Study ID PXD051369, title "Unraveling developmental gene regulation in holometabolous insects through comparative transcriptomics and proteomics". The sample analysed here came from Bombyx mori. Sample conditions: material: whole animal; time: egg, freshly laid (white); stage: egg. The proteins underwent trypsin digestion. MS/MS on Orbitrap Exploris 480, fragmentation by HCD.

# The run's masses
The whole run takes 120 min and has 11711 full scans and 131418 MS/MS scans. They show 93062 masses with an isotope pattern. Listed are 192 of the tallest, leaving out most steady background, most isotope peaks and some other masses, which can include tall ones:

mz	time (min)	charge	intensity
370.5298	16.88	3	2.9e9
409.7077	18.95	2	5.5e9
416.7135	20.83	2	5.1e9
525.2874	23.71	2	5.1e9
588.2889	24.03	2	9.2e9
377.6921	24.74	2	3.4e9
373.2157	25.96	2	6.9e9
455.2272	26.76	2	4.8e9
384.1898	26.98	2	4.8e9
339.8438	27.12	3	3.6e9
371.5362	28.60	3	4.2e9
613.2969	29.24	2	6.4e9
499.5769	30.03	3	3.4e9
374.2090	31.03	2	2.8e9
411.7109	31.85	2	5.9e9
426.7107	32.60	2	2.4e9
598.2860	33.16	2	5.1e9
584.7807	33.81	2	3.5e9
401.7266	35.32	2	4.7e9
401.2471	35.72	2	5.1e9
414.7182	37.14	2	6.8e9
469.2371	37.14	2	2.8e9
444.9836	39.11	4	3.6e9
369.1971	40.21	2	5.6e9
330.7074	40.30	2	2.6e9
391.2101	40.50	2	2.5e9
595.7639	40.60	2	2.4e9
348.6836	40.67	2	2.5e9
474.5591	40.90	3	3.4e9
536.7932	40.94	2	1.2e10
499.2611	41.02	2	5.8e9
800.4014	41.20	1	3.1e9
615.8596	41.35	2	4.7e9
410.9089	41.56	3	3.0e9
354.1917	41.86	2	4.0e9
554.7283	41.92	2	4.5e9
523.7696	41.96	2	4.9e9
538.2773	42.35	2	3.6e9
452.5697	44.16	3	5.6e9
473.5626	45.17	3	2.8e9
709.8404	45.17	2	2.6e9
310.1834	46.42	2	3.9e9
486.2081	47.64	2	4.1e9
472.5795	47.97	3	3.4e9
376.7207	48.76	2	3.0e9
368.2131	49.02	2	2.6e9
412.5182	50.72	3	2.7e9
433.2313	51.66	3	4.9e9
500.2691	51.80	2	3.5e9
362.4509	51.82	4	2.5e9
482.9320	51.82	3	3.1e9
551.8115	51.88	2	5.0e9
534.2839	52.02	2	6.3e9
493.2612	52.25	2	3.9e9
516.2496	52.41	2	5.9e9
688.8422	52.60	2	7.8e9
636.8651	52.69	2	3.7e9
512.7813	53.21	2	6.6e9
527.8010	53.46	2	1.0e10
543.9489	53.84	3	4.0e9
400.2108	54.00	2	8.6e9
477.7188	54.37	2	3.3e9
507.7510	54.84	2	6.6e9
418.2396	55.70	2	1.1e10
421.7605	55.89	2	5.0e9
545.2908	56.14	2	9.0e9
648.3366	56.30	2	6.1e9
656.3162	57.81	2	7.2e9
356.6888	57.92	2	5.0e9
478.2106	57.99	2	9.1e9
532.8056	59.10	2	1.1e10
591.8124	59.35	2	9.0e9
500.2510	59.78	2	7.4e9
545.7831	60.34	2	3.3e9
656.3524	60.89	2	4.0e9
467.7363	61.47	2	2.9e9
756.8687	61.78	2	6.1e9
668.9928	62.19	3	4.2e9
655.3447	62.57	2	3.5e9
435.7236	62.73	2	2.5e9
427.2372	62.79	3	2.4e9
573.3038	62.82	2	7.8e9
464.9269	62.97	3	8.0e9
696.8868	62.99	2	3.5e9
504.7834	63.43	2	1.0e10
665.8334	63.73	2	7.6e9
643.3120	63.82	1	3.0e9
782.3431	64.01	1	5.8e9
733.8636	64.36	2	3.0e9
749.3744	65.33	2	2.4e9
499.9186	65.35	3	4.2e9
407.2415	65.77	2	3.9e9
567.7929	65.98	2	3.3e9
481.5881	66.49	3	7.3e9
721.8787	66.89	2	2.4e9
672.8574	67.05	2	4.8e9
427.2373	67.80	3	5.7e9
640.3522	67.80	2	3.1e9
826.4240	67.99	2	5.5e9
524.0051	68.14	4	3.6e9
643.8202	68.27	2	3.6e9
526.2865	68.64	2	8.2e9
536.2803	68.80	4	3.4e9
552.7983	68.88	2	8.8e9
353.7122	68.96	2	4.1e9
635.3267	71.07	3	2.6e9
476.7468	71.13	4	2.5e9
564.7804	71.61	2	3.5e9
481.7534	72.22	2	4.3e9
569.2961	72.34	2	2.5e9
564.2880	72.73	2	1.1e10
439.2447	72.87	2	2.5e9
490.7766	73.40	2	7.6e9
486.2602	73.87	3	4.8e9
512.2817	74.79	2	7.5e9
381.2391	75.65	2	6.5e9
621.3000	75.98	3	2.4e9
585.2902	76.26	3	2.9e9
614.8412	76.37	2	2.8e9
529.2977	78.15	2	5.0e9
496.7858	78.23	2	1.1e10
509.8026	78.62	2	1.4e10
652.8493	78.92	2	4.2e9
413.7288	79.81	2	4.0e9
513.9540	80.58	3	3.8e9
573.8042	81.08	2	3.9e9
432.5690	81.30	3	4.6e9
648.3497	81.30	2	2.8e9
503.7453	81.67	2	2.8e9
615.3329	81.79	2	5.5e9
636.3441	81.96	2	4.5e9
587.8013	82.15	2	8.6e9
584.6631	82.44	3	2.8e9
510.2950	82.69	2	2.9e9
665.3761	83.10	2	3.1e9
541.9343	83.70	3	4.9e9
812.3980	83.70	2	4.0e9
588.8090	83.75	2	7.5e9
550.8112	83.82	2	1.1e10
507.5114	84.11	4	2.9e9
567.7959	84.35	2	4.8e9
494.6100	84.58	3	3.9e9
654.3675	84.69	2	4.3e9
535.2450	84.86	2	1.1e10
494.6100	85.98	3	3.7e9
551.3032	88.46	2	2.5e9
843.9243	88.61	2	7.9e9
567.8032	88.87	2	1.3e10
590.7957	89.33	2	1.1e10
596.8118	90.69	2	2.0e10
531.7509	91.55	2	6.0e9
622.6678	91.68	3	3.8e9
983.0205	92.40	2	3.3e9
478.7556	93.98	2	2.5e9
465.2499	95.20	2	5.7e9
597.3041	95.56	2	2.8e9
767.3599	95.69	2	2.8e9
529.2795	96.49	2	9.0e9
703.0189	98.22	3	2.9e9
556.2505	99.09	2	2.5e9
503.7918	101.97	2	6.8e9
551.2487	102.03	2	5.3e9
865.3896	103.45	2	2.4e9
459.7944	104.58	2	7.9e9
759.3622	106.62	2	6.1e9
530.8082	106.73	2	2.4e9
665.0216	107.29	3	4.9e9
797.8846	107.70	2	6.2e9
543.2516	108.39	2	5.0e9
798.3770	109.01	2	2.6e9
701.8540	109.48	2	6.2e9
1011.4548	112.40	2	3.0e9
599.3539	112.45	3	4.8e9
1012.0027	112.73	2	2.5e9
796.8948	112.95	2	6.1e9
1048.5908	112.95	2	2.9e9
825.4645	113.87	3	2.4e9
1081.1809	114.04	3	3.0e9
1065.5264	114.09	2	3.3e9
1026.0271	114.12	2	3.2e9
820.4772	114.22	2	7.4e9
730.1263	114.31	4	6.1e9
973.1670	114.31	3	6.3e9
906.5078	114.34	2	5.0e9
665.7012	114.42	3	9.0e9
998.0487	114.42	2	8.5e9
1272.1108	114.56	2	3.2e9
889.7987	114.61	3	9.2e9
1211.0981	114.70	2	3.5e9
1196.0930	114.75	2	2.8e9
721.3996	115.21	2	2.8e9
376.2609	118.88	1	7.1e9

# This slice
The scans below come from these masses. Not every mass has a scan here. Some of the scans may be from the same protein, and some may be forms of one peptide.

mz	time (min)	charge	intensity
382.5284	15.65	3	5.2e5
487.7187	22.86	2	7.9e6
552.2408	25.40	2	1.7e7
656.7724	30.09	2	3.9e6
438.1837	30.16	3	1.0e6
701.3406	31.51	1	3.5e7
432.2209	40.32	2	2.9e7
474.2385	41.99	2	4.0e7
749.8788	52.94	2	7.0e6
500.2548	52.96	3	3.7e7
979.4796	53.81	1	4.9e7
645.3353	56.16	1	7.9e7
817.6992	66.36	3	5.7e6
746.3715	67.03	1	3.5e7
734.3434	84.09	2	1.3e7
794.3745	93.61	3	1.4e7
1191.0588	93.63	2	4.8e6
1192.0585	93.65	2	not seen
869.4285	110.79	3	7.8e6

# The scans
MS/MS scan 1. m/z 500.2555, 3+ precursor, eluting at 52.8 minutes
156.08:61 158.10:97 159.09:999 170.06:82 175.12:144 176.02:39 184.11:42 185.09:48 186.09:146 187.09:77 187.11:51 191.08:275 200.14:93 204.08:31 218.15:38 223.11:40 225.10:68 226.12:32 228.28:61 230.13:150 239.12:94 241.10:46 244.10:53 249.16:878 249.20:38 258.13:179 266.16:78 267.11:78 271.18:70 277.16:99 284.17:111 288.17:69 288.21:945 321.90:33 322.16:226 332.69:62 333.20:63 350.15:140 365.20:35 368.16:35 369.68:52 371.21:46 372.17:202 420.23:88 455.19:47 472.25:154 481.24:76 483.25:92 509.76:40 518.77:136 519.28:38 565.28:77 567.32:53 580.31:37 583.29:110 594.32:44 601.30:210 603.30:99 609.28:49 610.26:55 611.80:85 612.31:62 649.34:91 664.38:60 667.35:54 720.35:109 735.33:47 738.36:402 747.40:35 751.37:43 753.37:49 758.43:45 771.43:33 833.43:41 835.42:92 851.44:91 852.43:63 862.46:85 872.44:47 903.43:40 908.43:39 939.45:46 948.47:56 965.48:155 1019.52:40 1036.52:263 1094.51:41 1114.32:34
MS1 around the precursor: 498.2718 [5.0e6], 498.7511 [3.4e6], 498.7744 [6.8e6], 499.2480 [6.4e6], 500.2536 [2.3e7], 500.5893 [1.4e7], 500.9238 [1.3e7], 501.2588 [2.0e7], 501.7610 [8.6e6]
Top hit: LYWANIHETSHK (0.99)
Matched peaks: 159.09 is immonium W, 186.09 is internal AN, 225.10 is internal SH, 230.13 is internal WA-CO, 249.16 is a2, 258.13 is internal WA, 266.16 is y2-H2O, 267.11 is internal HE, 277.16 is b2, 284.17 is y2, 322.16 is internal YW-CO, 350.15 is internal YW, 369.68 is y6^2+, 371.21 is y3, 372.17 is internal WAN, 455.19 is internal HETS, 472.25 is y4, 483.25 is y8^2+, 509.76 is y9-H2O^2+, 518.77 is y9^2+, 583.29 is y5-H2O, 601.30 is y5, 603.30 is y10-NH3^2+, 611.80 is y10^2+, 720.35 is y6-H2O, 738.36 is y6, 833.43 is y7-H2O, 851.44 is y7, 948.47 is y8-NH3, 965.48 is y8, 1019.52 is y9-NH3, 1036.52 is y9
Another precursor seems to contribute: HTELVSWK, 2+, precursor 500.27. Ions: 239.12 is b2, 333.20 is y2, 368.16 is b3, 420.23 is y3, 481.24 is b4, 580.31 is b5, 667.35 is b6

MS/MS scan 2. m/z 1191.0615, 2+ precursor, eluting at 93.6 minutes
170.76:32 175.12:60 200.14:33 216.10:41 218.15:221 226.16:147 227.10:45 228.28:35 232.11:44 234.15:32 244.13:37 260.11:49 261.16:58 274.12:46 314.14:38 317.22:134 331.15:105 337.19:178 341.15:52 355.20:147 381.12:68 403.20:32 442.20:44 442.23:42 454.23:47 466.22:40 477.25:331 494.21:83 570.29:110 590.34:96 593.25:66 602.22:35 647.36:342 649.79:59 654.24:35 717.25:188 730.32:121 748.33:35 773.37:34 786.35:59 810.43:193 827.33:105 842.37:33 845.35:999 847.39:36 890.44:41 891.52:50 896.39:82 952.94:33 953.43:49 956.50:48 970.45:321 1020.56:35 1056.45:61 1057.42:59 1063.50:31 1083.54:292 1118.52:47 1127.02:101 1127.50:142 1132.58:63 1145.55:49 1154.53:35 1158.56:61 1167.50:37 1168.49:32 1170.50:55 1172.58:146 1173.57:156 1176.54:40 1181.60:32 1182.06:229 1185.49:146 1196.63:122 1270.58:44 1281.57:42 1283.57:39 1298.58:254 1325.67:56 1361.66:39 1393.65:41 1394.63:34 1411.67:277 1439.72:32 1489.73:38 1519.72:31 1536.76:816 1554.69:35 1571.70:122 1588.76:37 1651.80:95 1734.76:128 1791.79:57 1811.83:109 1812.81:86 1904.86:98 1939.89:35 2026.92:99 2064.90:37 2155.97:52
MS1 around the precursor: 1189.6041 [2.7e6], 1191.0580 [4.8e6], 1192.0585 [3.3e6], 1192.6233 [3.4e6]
Top hit: KPESQC[+57.0215]DPNEILC[+57.0215]YGLC[+57.0215]VAK (0.99)
Matched peaks: 200.14 is y2-H2O, 216.10 is internal SQ, 218.15 is y2, 226.16 is b2, 227.10 is internal PE, 232.11 is internal C[+57.0215]V-CO, 260.11 is internal C[+57.0215]V, 274.12 is internal LC[+57.0215], 314.14 is internal PES, 317.22 is y3, 331.15 is internal GLC[+57.0215], 337.19 is b3-H2O, 341.15 is internal PNE, 355.20 is b3, 381.12 is internal C[+57.0215]YG, 442.23 is b4, 454.23 is internal PNEI, 477.25 is y4, 494.21 is internal LC[+57.0215]YG, 570.29 is b5, 590.34 is y5, 593.25 is b10^2+, 647.36 is y6, 649.79 is b11^2+, 717.25 is internal PESQC[+57.0215]D, 730.32 is b6, 786.35 is b13^2+, 810.43 is y7, 827.33 is b7-H2O, 845.35 is b7, 896.39 is b15^2+, 952.94 is b16^2+, 953.43 is y8-NH3, 970.45 is y8, 1056.45 is b9, 1083.54 is y9, 1127.02 is y19^2+, 1182.06 is precursor-H2O^2+, 1185.49 is b10, 1196.63 is y10, 1270.58 is a11, 1281.57 is b11-NH3, 1298.58 is b11, 1325.67 is y11, 1393.65 is b12-H2O, 1394.63 is b12-NH3, 1411.67 is b12, 1439.72 is y12, 1519.72 is y13-NH3, 1536.76 is y13, 1554.69 is b13-NH3, 1571.70 is b13, 1651.80 is y14, 1734.76 is b14, 1791.79 is b15, 1811.83 is y15, 1904.86 is b16, 1939.89 is y16, 2026.92 is y17, 2064.90 is b17, 2155.97 is y18

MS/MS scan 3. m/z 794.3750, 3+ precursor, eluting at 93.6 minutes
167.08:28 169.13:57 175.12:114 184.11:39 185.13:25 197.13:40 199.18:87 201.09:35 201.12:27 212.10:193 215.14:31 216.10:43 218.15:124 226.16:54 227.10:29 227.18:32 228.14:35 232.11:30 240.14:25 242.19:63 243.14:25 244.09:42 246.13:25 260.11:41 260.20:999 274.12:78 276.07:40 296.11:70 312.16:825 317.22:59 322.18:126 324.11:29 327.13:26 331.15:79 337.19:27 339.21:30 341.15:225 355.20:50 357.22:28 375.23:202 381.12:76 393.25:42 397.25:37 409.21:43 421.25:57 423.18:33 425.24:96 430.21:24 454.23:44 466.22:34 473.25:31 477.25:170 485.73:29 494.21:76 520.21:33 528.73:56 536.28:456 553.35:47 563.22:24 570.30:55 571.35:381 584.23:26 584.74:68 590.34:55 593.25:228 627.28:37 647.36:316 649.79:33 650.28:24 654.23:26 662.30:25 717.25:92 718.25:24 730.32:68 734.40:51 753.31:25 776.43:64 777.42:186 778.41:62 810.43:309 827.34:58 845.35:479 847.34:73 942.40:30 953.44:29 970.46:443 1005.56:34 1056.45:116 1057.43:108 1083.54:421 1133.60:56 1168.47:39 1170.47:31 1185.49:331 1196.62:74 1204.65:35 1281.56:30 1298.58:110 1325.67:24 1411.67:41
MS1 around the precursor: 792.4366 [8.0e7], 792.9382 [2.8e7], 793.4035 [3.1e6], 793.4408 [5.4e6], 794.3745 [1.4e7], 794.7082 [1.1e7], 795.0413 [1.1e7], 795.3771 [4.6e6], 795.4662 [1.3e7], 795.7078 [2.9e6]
The same neutral mass as scan 2, in a different charge state and at about the same time. Recurring here: that scan's y4, y5, y6, y7, y8, y9, y10 and y11.
Top hit: KPESQC[+57.0215]DPNEILC[+57.0215]YGLC[+57.0215]VAK (0.99)
Matched peaks: 201.12 is y2-NH3, 218.15 is y2, 226.16 is b2, 317.22 is y3, 327.13 is internal DPN, 331.15 is internal GLC[+57.0215], 337.19 is b3-H2O, 341.15 is internal PNE, 355.20 is b3, 381.12 is internal C[+57.0215]YG, 423.18 is b7^2+, 430.21 is internal GLC[+57.0215]V, 454.23 is internal PNEI, 477.25 is y4, 485.73 is y8^2+, 494.21 is internal LC[+57.0215]YG, 520.21 is b9-NH3^2+, 528.73 is b9^2+, 570.30 is b5, 584.74 is b10-NH3^2+, 590.34 is y5, 593.25 is b10^2+, 647.36 is y6, 649.79 is b11^2+, 717.25 is internal PESQC[+57.0215]D, 730.32 is b6, 810.43 is y7, 827.34 is b7-H2O, 845.35 is b7, 942.40 is b8, 953.44 is y8-NH3, 970.46 is y8, 1056.45 is b9, 1083.54 is y9, 1168.47 is b10-NH3, 1185.49 is b10, 1196.62 is y10, 1281.56 is b11-NH3, 1298.58 is b11, 1325.67 is y11, 1411.67 is b12

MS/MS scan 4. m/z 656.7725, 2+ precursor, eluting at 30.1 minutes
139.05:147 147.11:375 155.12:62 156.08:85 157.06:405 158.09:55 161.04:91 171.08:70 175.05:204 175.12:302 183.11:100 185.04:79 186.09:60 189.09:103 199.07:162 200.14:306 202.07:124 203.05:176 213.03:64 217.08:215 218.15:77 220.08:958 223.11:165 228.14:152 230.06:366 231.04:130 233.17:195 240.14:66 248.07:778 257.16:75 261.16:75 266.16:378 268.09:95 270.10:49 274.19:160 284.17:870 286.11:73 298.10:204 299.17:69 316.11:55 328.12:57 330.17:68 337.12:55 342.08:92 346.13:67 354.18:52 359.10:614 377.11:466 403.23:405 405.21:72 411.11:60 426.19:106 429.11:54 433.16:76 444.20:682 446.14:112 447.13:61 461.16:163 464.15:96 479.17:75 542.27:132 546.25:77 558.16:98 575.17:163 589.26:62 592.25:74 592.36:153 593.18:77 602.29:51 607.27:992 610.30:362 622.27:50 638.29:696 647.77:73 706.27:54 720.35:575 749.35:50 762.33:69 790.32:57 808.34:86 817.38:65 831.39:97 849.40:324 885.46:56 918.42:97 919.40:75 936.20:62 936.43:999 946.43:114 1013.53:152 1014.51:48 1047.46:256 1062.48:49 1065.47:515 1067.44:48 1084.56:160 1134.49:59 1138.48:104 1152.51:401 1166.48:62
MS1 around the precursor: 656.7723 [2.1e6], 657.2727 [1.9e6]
Top hit: C[+57.0215]SESEIYC[+57.0215]HK (0.99)
Matched peaks: 147.11 is y1, 189.09 is internal SE-CO, 199.07 is internal SE-H2O, 217.08 is internal SE, 220.08 is a2, 230.06 is b2-H2O, 248.07 is b2, 266.16 is y2-H2O, 270.10 is internal C[+57.0215]H-CO, 284.17 is y2, 298.10 is internal C[+57.0215]H, 328.12 is internal ESE-H2O, 330.17 is internal SEI, 346.13 is internal ESE, 359.10 is b3-H2O, 377.11 is b3, 426.19 is y3-H2O, 444.20 is y3, 446.14 is b4-H2O, 461.16 is internal YC[+57.0215]H, 464.15 is b4, 575.17 is b5-H2O, 589.26 is y4-H2O, 607.27 is y4, 647.77 is precursor-H2O^2+, 720.35 is y5, 831.39 is y6-H2O, 849.40 is y6, 918.42 is y7-H2O, 919.40 is y7-NH3, 936.43 is y7, 1047.46 is y8-H2O, 1065.47 is y8, 1134.49 is y9-H2O, 1152.51 is y9

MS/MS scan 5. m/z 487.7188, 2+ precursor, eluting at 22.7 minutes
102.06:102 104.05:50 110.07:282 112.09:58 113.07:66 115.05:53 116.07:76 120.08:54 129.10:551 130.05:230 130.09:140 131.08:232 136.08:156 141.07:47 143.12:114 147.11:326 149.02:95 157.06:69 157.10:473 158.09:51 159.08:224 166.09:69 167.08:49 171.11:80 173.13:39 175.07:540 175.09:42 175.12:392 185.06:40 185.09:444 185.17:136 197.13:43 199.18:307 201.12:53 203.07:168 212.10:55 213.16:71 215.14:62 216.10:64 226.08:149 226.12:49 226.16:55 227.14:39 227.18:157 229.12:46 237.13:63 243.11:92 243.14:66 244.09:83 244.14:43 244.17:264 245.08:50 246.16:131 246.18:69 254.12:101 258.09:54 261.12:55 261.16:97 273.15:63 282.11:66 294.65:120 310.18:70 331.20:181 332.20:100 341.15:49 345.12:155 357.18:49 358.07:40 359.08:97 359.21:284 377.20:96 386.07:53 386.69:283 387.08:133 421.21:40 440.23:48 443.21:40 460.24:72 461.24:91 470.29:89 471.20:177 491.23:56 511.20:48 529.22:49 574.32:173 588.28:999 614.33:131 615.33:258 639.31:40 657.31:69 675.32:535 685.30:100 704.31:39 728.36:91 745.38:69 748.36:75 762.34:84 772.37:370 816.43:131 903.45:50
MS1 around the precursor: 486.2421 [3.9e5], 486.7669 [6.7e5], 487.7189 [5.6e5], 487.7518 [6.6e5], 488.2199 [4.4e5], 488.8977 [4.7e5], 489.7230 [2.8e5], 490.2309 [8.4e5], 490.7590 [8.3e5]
Top hit: DSPSPC[+57.0215]SPK (0.99)
Matched peaks: 129.10 is y1-H2O, 130.09 is y1-NH3, 147.11 is y1, 175.07 is a2, 185.06 is b2-H2O, 203.07 is b2, 226.16 is y2-H2O, 244.17 is y2, 282.11 is b3-H2O, 294.65 is y5^2+, 331.20 is y3, 345.12 is internal SPC[+57.0215], 386.69 is y7^2+, 491.23 is y4, 588.28 is y5, 657.31 is y6-H2O, 675.32 is y6, 772.37 is y7

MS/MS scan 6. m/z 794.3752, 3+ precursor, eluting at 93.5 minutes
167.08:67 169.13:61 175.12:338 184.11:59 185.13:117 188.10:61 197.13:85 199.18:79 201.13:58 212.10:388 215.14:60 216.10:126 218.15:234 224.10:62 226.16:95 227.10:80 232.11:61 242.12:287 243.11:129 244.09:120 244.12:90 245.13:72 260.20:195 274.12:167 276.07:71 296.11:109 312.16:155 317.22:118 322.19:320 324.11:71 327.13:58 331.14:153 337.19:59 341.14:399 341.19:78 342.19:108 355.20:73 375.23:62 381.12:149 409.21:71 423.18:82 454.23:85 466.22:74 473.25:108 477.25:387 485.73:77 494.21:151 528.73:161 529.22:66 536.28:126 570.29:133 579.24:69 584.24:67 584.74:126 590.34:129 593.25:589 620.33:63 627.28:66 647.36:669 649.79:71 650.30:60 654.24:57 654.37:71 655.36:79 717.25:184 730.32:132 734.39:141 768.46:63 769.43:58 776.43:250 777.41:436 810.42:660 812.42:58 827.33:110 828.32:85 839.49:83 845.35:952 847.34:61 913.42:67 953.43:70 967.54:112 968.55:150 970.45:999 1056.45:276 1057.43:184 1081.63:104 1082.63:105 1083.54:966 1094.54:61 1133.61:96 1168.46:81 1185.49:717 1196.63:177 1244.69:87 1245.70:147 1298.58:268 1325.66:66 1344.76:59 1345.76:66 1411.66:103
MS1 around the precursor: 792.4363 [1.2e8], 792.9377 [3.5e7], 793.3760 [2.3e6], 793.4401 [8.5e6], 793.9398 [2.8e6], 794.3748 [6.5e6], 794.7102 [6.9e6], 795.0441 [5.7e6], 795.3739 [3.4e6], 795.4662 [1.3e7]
The same precursor as scan 3 and at about the same time. Shared peaks include that scan's y5, y6, y7, y8, y8^2+, y9, y10 and y11.
Top hit: KPESQC[+57.0215]DPNEILC[+57.0215]YGLC[+57.0215]VAK (0.99)
Matched peaks: 184.11 is internal PN-CO, 188.10 is internal SQ-CO, 201.13 is y2-NH3, 212.10 is internal PN, 216.10 is internal SQ, 218.15 is y2, 226.16 is b2, 227.10 is internal PE, 244.09 is internal NE, 274.12 is internal LC[+57.0215], 276.07 is internal C[+57.0215]D, 317.22 is y3, 327.13 is internal DPN, 331.14 is internal GLC[+57.0215], 337.19 is b3-H2O, 355.20 is b3, 381.12 is internal C[+57.0215]YG, 423.18 is b7^2+, 454.23 is internal PNEI, 477.25 is y4, 485.73 is y8^2+, 494.21 is internal LC[+57.0215]YG, 528.73 is b9^2+, 570.29 is b5, 584.74 is b10-NH3^2+, 590.34 is y5, 593.25 is b10^2+, 647.36 is y6, 649.79 is b11^2+, 717.25 is internal PESQC[+57.0215]D, 730.32 is b6, 810.42 is y7, 827.33 is b7-H2O, 828.32 is b7-NH3, 845.35 is b7, 953.43 is y8-NH3, 970.45 is y8, 1056.45 is b9, 1083.54 is y9, 1168.46 is b10-NH3, 1185.49 is b10, 1196.63 is y10, 1298.58 is b11, 1325.66 is y11, 1411.66 is b12

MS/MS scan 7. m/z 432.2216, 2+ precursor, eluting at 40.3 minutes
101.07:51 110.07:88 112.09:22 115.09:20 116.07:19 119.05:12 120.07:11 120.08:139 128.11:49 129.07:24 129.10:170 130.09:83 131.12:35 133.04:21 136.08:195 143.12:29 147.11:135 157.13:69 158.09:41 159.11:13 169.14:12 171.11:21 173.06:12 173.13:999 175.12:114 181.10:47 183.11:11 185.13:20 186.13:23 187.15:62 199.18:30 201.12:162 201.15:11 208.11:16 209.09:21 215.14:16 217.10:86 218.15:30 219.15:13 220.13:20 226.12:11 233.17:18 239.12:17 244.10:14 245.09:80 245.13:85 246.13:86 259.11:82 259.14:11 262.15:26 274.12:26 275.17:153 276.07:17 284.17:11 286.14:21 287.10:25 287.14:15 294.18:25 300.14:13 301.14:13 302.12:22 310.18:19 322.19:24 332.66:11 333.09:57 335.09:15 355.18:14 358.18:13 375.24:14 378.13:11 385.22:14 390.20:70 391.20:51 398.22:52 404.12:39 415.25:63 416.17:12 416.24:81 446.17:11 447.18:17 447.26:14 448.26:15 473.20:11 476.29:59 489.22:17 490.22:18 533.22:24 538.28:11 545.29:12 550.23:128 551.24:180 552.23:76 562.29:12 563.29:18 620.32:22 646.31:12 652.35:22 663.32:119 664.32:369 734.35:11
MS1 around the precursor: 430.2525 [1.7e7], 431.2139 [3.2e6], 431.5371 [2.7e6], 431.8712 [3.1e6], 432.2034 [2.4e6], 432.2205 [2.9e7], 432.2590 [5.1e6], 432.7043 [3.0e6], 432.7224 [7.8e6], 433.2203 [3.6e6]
Top hit: SLLC[+57.0215]DGAK (0.99)
Matched peaks: 129.10 is y1-H2O, 130.09 is y1-NH3, 133.04 is immonium C(cam), 147.11 is y1, 173.13 is a2, 183.11 is b2-H2O, 201.12 is b2, 218.15 is y2, 244.10 is internal DGA, 275.17 is y3, 333.09 is internal C[+57.0215]DG, 390.20 is y4, 404.12 is internal C[+57.0215]DGA, 446.17 is internal LC[+57.0215]DG, 550.23 is y5, 663.32 is y6

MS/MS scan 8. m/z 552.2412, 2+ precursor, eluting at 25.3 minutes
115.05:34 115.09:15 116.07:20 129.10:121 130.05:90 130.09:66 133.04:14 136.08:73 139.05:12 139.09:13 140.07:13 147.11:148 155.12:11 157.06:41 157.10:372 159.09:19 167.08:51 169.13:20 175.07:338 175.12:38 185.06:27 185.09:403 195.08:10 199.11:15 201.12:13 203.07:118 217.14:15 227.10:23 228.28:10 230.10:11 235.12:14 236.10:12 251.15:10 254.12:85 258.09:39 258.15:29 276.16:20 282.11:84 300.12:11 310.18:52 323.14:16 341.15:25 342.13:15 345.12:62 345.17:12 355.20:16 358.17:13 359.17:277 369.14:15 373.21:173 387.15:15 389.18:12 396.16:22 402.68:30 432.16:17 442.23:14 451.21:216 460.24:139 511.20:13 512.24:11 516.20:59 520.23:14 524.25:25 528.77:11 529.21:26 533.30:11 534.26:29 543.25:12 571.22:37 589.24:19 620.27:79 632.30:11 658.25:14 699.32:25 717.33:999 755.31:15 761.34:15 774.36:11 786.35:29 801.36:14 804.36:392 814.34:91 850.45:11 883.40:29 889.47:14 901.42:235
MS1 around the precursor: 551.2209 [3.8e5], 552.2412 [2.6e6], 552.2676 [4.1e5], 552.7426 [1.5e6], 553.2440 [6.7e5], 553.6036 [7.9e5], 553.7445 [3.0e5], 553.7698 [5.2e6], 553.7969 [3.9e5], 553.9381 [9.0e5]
Top hit: DSPSPC[+57.0215]SPEK (0.99)
Matched peaks: 129.10 is y1-H2O, 130.09 is y1-NH3, 133.04 is immonium C(cam), 147.11 is y1, 157.10 is internal SP-CO, 167.08 is internal SP-H2O, 175.07 is a2, 185.06 is b2-H2O, 185.09 is internal SP, 199.11 is internal PE-CO, 203.07 is b2, 227.10 is internal PE, 230.10 is internal PC[+57.0215]-CO, 258.09 is internal PC[+57.0215], 258.15 is y2-H2O, 276.16 is y2, 282.11 is b3-H2O, 300.12 is b3, 345.12 is internal SPC[+57.0215], 355.20 is y3-H2O, 359.17 is y6^2+, 369.14 is b4-H2O, 373.21 is y3, 387.15 is b4, 402.68 is y7^2+, 432.16 is internal SPC[+57.0215]S, 442.23 is y4-H2O, 451.21 is y8^2+, 460.24 is y4, 529.21 is internal PSPC[+57.0215]S, 571.22 is internal PC[+57.0215]SPE, 620.27 is y5, 699.32 is y6-H2O, 717.33 is y6, 786.35 is y7-H2O, 804.36 is y7, 883.40 is y8-H2O, 901.42 is y8

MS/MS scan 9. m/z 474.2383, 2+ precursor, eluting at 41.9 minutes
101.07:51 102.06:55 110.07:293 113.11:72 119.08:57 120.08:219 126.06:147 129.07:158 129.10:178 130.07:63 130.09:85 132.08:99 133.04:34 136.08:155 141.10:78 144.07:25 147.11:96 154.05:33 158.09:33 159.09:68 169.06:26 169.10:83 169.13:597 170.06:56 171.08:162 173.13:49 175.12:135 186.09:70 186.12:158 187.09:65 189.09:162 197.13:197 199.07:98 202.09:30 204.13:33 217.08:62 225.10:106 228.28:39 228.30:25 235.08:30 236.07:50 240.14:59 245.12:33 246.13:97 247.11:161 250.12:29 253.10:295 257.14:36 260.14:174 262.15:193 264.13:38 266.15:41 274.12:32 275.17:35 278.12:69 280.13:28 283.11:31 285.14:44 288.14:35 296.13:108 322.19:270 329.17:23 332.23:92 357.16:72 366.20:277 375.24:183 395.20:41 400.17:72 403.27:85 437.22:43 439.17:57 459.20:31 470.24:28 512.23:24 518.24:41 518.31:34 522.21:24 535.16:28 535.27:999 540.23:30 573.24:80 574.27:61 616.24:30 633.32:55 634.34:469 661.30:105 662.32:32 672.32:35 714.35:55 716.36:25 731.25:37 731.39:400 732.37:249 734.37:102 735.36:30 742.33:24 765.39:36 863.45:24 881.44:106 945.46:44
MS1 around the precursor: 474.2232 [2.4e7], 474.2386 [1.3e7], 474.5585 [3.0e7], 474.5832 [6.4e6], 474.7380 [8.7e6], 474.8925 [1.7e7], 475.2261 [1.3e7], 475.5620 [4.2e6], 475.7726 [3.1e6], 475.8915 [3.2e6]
Top hit: ESPVC[+57.0215]ISR (0.99)
Matched peaks: 102.06 is a1, 133.04 is immonium C(cam), 158.09 is y1-NH3, 175.12 is y1, 189.09 is a2, 199.07 is b2-H2O, 217.08 is b2, 245.12 is y2-NH3, 262.15 is y2, 296.13 is b3-H2O, 357.16 is internal PVC[+57.0215], 366.20 is y6^2+, 375.24 is y3, 395.20 is b4-H2O, 535.27 is y4, 573.24 is b5, 634.34 is y5, 731.39 is y6

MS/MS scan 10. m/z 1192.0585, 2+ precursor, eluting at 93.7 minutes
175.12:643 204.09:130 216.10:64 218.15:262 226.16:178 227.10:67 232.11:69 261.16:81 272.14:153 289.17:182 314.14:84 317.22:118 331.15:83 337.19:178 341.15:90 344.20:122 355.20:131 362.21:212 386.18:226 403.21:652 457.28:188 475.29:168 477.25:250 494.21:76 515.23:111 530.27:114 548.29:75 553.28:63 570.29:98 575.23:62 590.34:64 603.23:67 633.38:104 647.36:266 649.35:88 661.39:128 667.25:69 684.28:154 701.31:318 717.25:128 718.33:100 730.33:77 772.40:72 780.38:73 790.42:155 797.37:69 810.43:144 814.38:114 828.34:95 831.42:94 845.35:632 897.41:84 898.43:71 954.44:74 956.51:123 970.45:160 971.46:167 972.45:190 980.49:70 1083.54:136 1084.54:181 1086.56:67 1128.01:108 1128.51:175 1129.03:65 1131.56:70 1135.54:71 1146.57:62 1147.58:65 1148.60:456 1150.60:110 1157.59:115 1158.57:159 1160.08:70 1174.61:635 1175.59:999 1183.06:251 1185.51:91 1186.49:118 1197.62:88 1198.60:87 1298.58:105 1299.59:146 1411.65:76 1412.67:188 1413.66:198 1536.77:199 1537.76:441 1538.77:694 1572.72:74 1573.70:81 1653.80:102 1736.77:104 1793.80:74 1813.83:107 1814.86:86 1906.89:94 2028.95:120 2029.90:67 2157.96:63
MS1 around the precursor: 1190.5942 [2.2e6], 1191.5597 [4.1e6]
Top hit: KPESQC[+57.0215]DPNEILC[+57.0215]YGLC[+57.0215]VAK with an M+2 precursor (0.98)
Matched peaks: 218.15 is y2, 226.16 is b2, 314.14 is internal PES, 317.22 is y3, 331.15 is internal GLC[+57.0215], 337.19 is b3-H2O, 341.15 is internal PNE, 355.20 is b3, 477.25 is y4, 494.21 is internal LC[+57.0215]YG, 553.28 is b5-NH3, 570.29 is b5, 590.34 is y5, 647.36 is y6, 730.33 is b6, 810.43 is y7, 845.35 is b7, 897.41 is y15-H2O^2+, 970.45 is y8, 971.46 is y8 isotope, 1083.54 is y9, 1084.54 is y9 isotope, 1185.51 is b10, 1298.58 is b11, 1299.59 is b11 isotope, 1411.65 is b12, 1412.67 is b12 isotope, 1536.77 is y13, 1537.76 is y13 isotope, 1538.77 is y13 2nd isotope, 1793.80 is y15-H2O

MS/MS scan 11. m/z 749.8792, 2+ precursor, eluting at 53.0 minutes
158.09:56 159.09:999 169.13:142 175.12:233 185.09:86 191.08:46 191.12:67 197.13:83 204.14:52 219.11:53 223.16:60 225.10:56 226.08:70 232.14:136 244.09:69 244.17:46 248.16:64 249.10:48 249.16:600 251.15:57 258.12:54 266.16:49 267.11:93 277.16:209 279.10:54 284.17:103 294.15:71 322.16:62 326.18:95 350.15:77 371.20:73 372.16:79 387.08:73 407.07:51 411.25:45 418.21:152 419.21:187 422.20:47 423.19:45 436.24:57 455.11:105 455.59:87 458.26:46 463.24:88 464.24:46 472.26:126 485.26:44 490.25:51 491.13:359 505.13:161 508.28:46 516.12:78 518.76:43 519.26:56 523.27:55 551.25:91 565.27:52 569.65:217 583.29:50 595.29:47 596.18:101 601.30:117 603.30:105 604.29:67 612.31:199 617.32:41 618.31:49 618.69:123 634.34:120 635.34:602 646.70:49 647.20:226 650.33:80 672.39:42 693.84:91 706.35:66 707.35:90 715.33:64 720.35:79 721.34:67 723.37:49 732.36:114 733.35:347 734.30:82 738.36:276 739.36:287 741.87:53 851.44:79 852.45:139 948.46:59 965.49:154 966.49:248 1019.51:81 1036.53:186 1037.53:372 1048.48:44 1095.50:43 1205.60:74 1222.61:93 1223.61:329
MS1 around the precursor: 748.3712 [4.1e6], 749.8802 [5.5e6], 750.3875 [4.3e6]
Same neutral mass as scan 1, at another charge and at about the same time. The peaks in common include that scan's y3, y4, y5, y6, y7, y8, y9 and y9^2+.
Top hit: LYWANIHETSHK (0.99)
Matched peaks: 159.09 is immonium W, 249.16 is a2, 266.16 is y2-H2O, 277.16 is b2, 284.17 is y2, 371.20 is y3, 463.24 is b3, 472.26 is y4, 485.26 is internal WANI, 518.76 is y9^2+, 519.26 is y9^2+ isotope, 583.29 is y5-H2O, 601.30 is y5, 603.30 is y10-NH3^2+, 720.35 is y6-H2O, 721.34 is y6-NH3, 738.36 is y6, 851.44 is y7, 948.46 is y8-NH3, 965.49 is y8, 1019.51 is y9-NH3, 1036.53 is y9, 1205.60 is y10-NH3, 1222.61 is y10

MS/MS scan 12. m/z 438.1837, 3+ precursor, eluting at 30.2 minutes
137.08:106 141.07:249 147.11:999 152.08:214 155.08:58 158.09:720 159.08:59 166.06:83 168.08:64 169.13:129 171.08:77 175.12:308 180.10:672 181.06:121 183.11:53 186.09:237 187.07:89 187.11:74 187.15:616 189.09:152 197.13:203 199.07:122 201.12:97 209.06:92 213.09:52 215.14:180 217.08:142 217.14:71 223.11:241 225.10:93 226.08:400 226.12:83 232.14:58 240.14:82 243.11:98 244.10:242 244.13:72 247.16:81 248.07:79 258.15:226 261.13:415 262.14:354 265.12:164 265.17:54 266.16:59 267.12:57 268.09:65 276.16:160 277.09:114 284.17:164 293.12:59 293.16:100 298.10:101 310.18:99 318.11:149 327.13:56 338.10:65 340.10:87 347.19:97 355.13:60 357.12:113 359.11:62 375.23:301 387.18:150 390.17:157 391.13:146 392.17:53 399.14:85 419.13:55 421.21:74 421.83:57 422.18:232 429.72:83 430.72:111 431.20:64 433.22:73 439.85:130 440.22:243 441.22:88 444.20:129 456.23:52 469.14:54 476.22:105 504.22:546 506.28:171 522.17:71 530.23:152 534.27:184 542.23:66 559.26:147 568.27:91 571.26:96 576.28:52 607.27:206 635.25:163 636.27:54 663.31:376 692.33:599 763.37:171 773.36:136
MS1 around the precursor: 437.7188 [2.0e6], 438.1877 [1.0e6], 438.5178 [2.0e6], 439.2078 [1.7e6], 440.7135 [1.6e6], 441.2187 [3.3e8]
Same neutral mass as scan 4, at another charge and at about the same time. Shared peaks include that scan's b2, y1, y2, y3 and y4.
Top hit: C[+57.0215]SESEIYC[+57.0215]HK (0.90)
Matched peaks: 147.11 is y1, 248.07 is b2, 284.17 is y2, 359.11 is b3-H2O, 444.20 is y3, 607.27 is y4

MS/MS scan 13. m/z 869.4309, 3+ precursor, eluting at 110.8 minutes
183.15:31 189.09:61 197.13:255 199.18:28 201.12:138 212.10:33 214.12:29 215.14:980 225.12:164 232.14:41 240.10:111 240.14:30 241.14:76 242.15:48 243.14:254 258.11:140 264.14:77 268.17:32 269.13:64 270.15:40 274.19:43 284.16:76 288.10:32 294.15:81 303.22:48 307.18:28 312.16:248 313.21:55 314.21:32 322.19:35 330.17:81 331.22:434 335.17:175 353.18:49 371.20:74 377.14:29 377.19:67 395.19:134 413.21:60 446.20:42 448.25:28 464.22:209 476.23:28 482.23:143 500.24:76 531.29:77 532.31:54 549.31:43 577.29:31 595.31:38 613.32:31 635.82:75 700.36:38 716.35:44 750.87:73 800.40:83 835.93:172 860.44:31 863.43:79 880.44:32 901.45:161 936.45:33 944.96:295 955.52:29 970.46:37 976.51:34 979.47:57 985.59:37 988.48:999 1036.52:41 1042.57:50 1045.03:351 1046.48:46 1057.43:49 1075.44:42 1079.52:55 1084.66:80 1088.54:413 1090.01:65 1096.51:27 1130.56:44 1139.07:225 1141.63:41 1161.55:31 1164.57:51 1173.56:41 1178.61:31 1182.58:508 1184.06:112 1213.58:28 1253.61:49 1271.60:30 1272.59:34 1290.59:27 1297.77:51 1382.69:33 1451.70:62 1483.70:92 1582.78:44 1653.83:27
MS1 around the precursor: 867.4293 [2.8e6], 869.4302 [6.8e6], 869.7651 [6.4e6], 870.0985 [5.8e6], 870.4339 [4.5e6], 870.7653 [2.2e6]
Top hit: ELSTSISSMAVTENYIFWTDRR (0.99)
Matched peaks: 189.09 is internal ST, 201.12 is internal LS, 215.14 is a2, 225.12 is b2-H2O, 243.14 is b2, 312.16 is b3-H2O, 313.21 is y2-H2O, 330.17 is b3, 331.22 is y2, 413.21 is b4-H2O, 500.24 is b5-H2O, 613.32 is b6-H2O, 635.82 is y9^2+, 700.36 is b7-H2O, 716.35 is y5-NH3, 750.87 is y11^2+, 800.40 is y12^2+, 835.93 is y13^2+, 863.43 is precursor-H2O^3+, 880.44 is y6, 901.45 is y14^2+, 944.96 is y15^2+, 976.51 is y7-NH3, 979.47 is y16-H2O^2+, 988.48 is y16^2+, 1045.03 is y17^2+, 1079.52 is y18-H2O^2+, 1088.54 is y18^2+, 1130.56 is y19-NH3^2+, 1139.07 is y19^2+, 1182.58 is y20^2+, 1253.61 is y9-NH3, 1483.70 is y11-NH3, 1582.78 is y12-NH3

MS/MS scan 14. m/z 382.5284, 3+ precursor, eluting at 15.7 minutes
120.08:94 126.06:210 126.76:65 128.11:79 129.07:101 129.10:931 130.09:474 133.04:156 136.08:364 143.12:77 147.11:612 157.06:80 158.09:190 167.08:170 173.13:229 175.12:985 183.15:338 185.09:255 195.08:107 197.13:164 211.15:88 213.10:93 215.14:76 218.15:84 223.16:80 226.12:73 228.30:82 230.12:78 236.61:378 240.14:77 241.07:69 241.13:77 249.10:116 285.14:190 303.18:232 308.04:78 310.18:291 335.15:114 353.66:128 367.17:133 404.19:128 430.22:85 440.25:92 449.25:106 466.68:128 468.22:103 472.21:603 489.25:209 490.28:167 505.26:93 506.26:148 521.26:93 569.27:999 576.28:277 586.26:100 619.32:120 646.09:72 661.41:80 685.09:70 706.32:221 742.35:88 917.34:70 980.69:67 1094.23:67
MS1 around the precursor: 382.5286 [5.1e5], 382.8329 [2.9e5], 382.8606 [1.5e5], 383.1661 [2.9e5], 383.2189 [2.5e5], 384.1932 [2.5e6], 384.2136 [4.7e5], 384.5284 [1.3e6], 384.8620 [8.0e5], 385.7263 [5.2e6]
Top hit: PLTQHPC[+57.0215]HR (0.95)
Matched peaks: 133.04 is immonium C(cam), 158.09 is y1-NH3, 175.12 is y1, 183.15 is a2, 211.15 is b2, 236.61 is y3^2+, 285.14 is y4^2+, 353.66 is y5^2+, 367.17 is internal TQH, 440.25 is b4, 468.22 is y7^2+, 472.21 is y3, 569.27 is y4, 706.32 is y5

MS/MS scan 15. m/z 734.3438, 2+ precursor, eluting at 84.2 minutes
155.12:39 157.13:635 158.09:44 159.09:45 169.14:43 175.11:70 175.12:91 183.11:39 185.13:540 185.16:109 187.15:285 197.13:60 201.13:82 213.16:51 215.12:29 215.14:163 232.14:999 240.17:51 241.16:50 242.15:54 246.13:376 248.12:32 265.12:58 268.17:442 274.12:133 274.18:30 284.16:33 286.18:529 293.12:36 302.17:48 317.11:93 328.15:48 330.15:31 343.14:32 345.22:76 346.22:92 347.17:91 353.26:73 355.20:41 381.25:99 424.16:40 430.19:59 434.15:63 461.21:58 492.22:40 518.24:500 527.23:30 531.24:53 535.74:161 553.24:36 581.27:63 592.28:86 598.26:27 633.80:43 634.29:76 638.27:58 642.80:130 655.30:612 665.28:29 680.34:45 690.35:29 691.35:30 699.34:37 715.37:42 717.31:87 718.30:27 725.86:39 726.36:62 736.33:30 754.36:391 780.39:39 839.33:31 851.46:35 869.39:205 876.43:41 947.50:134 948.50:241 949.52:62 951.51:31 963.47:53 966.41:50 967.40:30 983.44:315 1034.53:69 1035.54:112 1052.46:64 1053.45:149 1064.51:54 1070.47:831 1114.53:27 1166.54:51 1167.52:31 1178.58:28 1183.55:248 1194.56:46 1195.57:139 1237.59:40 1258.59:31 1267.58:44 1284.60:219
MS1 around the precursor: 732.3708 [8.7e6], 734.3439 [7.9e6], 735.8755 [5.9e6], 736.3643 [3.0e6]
Top hit: C[+57.0215]LC[+57.0215]SPGLVFSN[+0.9840]GR (0.99)
Matched peaks: 158.09 is y1-NH3, 175.12 is y1, 215.12 is y2-NH3, 232.14 is y2, 246.13 is a2, 274.12 is b2, 330.15 is y3-NH3, 347.17 is y3, 581.27 is y5, 680.34 is y6, 869.39 is b8-H2O, 947.50 is y9, 1034.53 is y10, 1194.56 is y11

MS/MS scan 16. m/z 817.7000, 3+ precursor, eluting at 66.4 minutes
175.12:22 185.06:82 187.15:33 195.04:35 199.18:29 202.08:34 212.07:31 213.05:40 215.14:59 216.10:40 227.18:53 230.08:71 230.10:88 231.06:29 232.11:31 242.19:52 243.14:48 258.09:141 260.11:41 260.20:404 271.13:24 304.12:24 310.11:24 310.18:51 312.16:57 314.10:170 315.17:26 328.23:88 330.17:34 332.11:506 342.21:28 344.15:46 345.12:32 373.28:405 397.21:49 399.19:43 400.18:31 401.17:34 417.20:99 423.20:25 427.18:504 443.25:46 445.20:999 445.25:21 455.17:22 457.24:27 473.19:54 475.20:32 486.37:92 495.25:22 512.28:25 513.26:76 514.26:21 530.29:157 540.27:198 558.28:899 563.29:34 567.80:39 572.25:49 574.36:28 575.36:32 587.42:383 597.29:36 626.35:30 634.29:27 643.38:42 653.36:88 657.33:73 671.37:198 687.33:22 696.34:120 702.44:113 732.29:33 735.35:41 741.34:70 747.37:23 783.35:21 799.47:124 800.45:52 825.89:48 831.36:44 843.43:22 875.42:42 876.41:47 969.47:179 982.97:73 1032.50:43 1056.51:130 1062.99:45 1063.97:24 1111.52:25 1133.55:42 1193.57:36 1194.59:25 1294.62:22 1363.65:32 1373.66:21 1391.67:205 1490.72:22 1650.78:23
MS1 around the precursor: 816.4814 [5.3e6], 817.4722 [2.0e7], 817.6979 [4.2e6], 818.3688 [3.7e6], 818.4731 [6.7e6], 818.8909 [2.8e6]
Top hit: DNPC[+57.0215]SQVC[+57.0215]VPTHSPTNPYSYK (0.99)
Matched peaks: 202.08 is a2, 212.07 is b2-H2O, 213.05 is b2-NH3, 230.08 is b2, 310.11 is b3-NH3, 310.18 is y2, 397.21 is y3, 597.29 is y10^2+, 657.33 is y5, 687.33 is y12-H2O^2+, 696.34 is y12^2+, 741.34 is y19^3+, 825.89 is y14^2+, 875.42 is y15^2+, 969.47 is y8, 982.97 is y17^2+, 1056.51 is y9, 1062.99 is y18^2+, 1111.52 is y19^2+, 1193.57 is y10, 1294.62 is y11, 1373.66 is y12-H2O, 1391.67 is y12, 1650.78 is y14

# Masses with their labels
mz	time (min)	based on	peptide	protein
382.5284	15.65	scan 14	PLTQHPC[+57.0215]HR	EGF-like domain-containing protein (A0A8R2R6E2)
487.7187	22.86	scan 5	DSPSPC[+57.0215]SPK	EGF-like domain-containing protein (A0A8R2R6E2)
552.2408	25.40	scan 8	DSPSPC[+57.0215]SPEK	EGF-like domain-containing protein (A0A8R2R6E2)
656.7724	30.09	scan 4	C[+57.0215]SESEIYC[+57.0215]HK	EGF-like domain-containing protein (A0A8R2R6E2)
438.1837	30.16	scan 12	C[+57.0215]SESEIYC[+57.0215]HK	EGF-like domain-containing protein (A0A8R2R6E2)
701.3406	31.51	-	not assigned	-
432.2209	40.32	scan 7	SLLC[+57.0215]DGAK	EGF-like domain-containing protein (A0A8R2R6E2)
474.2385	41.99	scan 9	ESPVC[+57.0215]ISR	EGF-like domain-containing protein (A0A8R2R6E2)
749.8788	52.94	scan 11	LYWANIHETSHK	EGF-like domain-containing protein (A0A8R2R6E2)
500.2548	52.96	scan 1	LYWANIHETSHK	EGF-like domain-containing protein (A0A8R2R6E2)
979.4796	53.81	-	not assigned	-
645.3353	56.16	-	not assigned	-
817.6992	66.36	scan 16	DNPC[+57.0215]SQVC[+57.0215]VPTHSPTNPYSYK	EGF-like domain-containing protein (A0A8R2R6E2)
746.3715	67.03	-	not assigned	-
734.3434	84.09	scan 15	C[+57.0215]LC[+57.0215]SPGLVFSN[+0.9840]GR	EGF-like domain-containing protein (A0A8R2R6E2)
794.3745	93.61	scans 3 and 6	KPESQC[+57.0215]DPNEILC[+57.0215]YGLC[+57.0215]VAK	EGF-like domain-containing protein (A0A8R2R6E2)
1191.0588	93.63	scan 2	KPESQC[+57.0215]DPNEILC[+57.0215]YGLC[+57.0215]VAK	EGF-like domain-containing protein (A0A8R2R6E2)
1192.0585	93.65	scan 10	KPESQC[+57.0215]DPNEILC[+57.0215]YGLC[+57.0215]VAK with an M+2 precursor	EGF-like domain-containing protein (A0A8R2R6E2)
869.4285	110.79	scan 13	ELSTSISSMAVTENYIFWTDRR	EGF-like domain-containing protein (A0A8R2R6E2)

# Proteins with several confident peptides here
- Scans 1, 2, 3, 4, 5, 6, 7, 8, 9, 10, 11, 12, 13, 14, 15 and 16: 11 peptides of EGF-like domain-containing protein (692651, A0A8R2R6E2). These scans cover residues 817-838, 842-853, 882-924, 931-940, 992-1001, 1028-1036, 1188-1207 and 1421-1436 of its 2208 residues.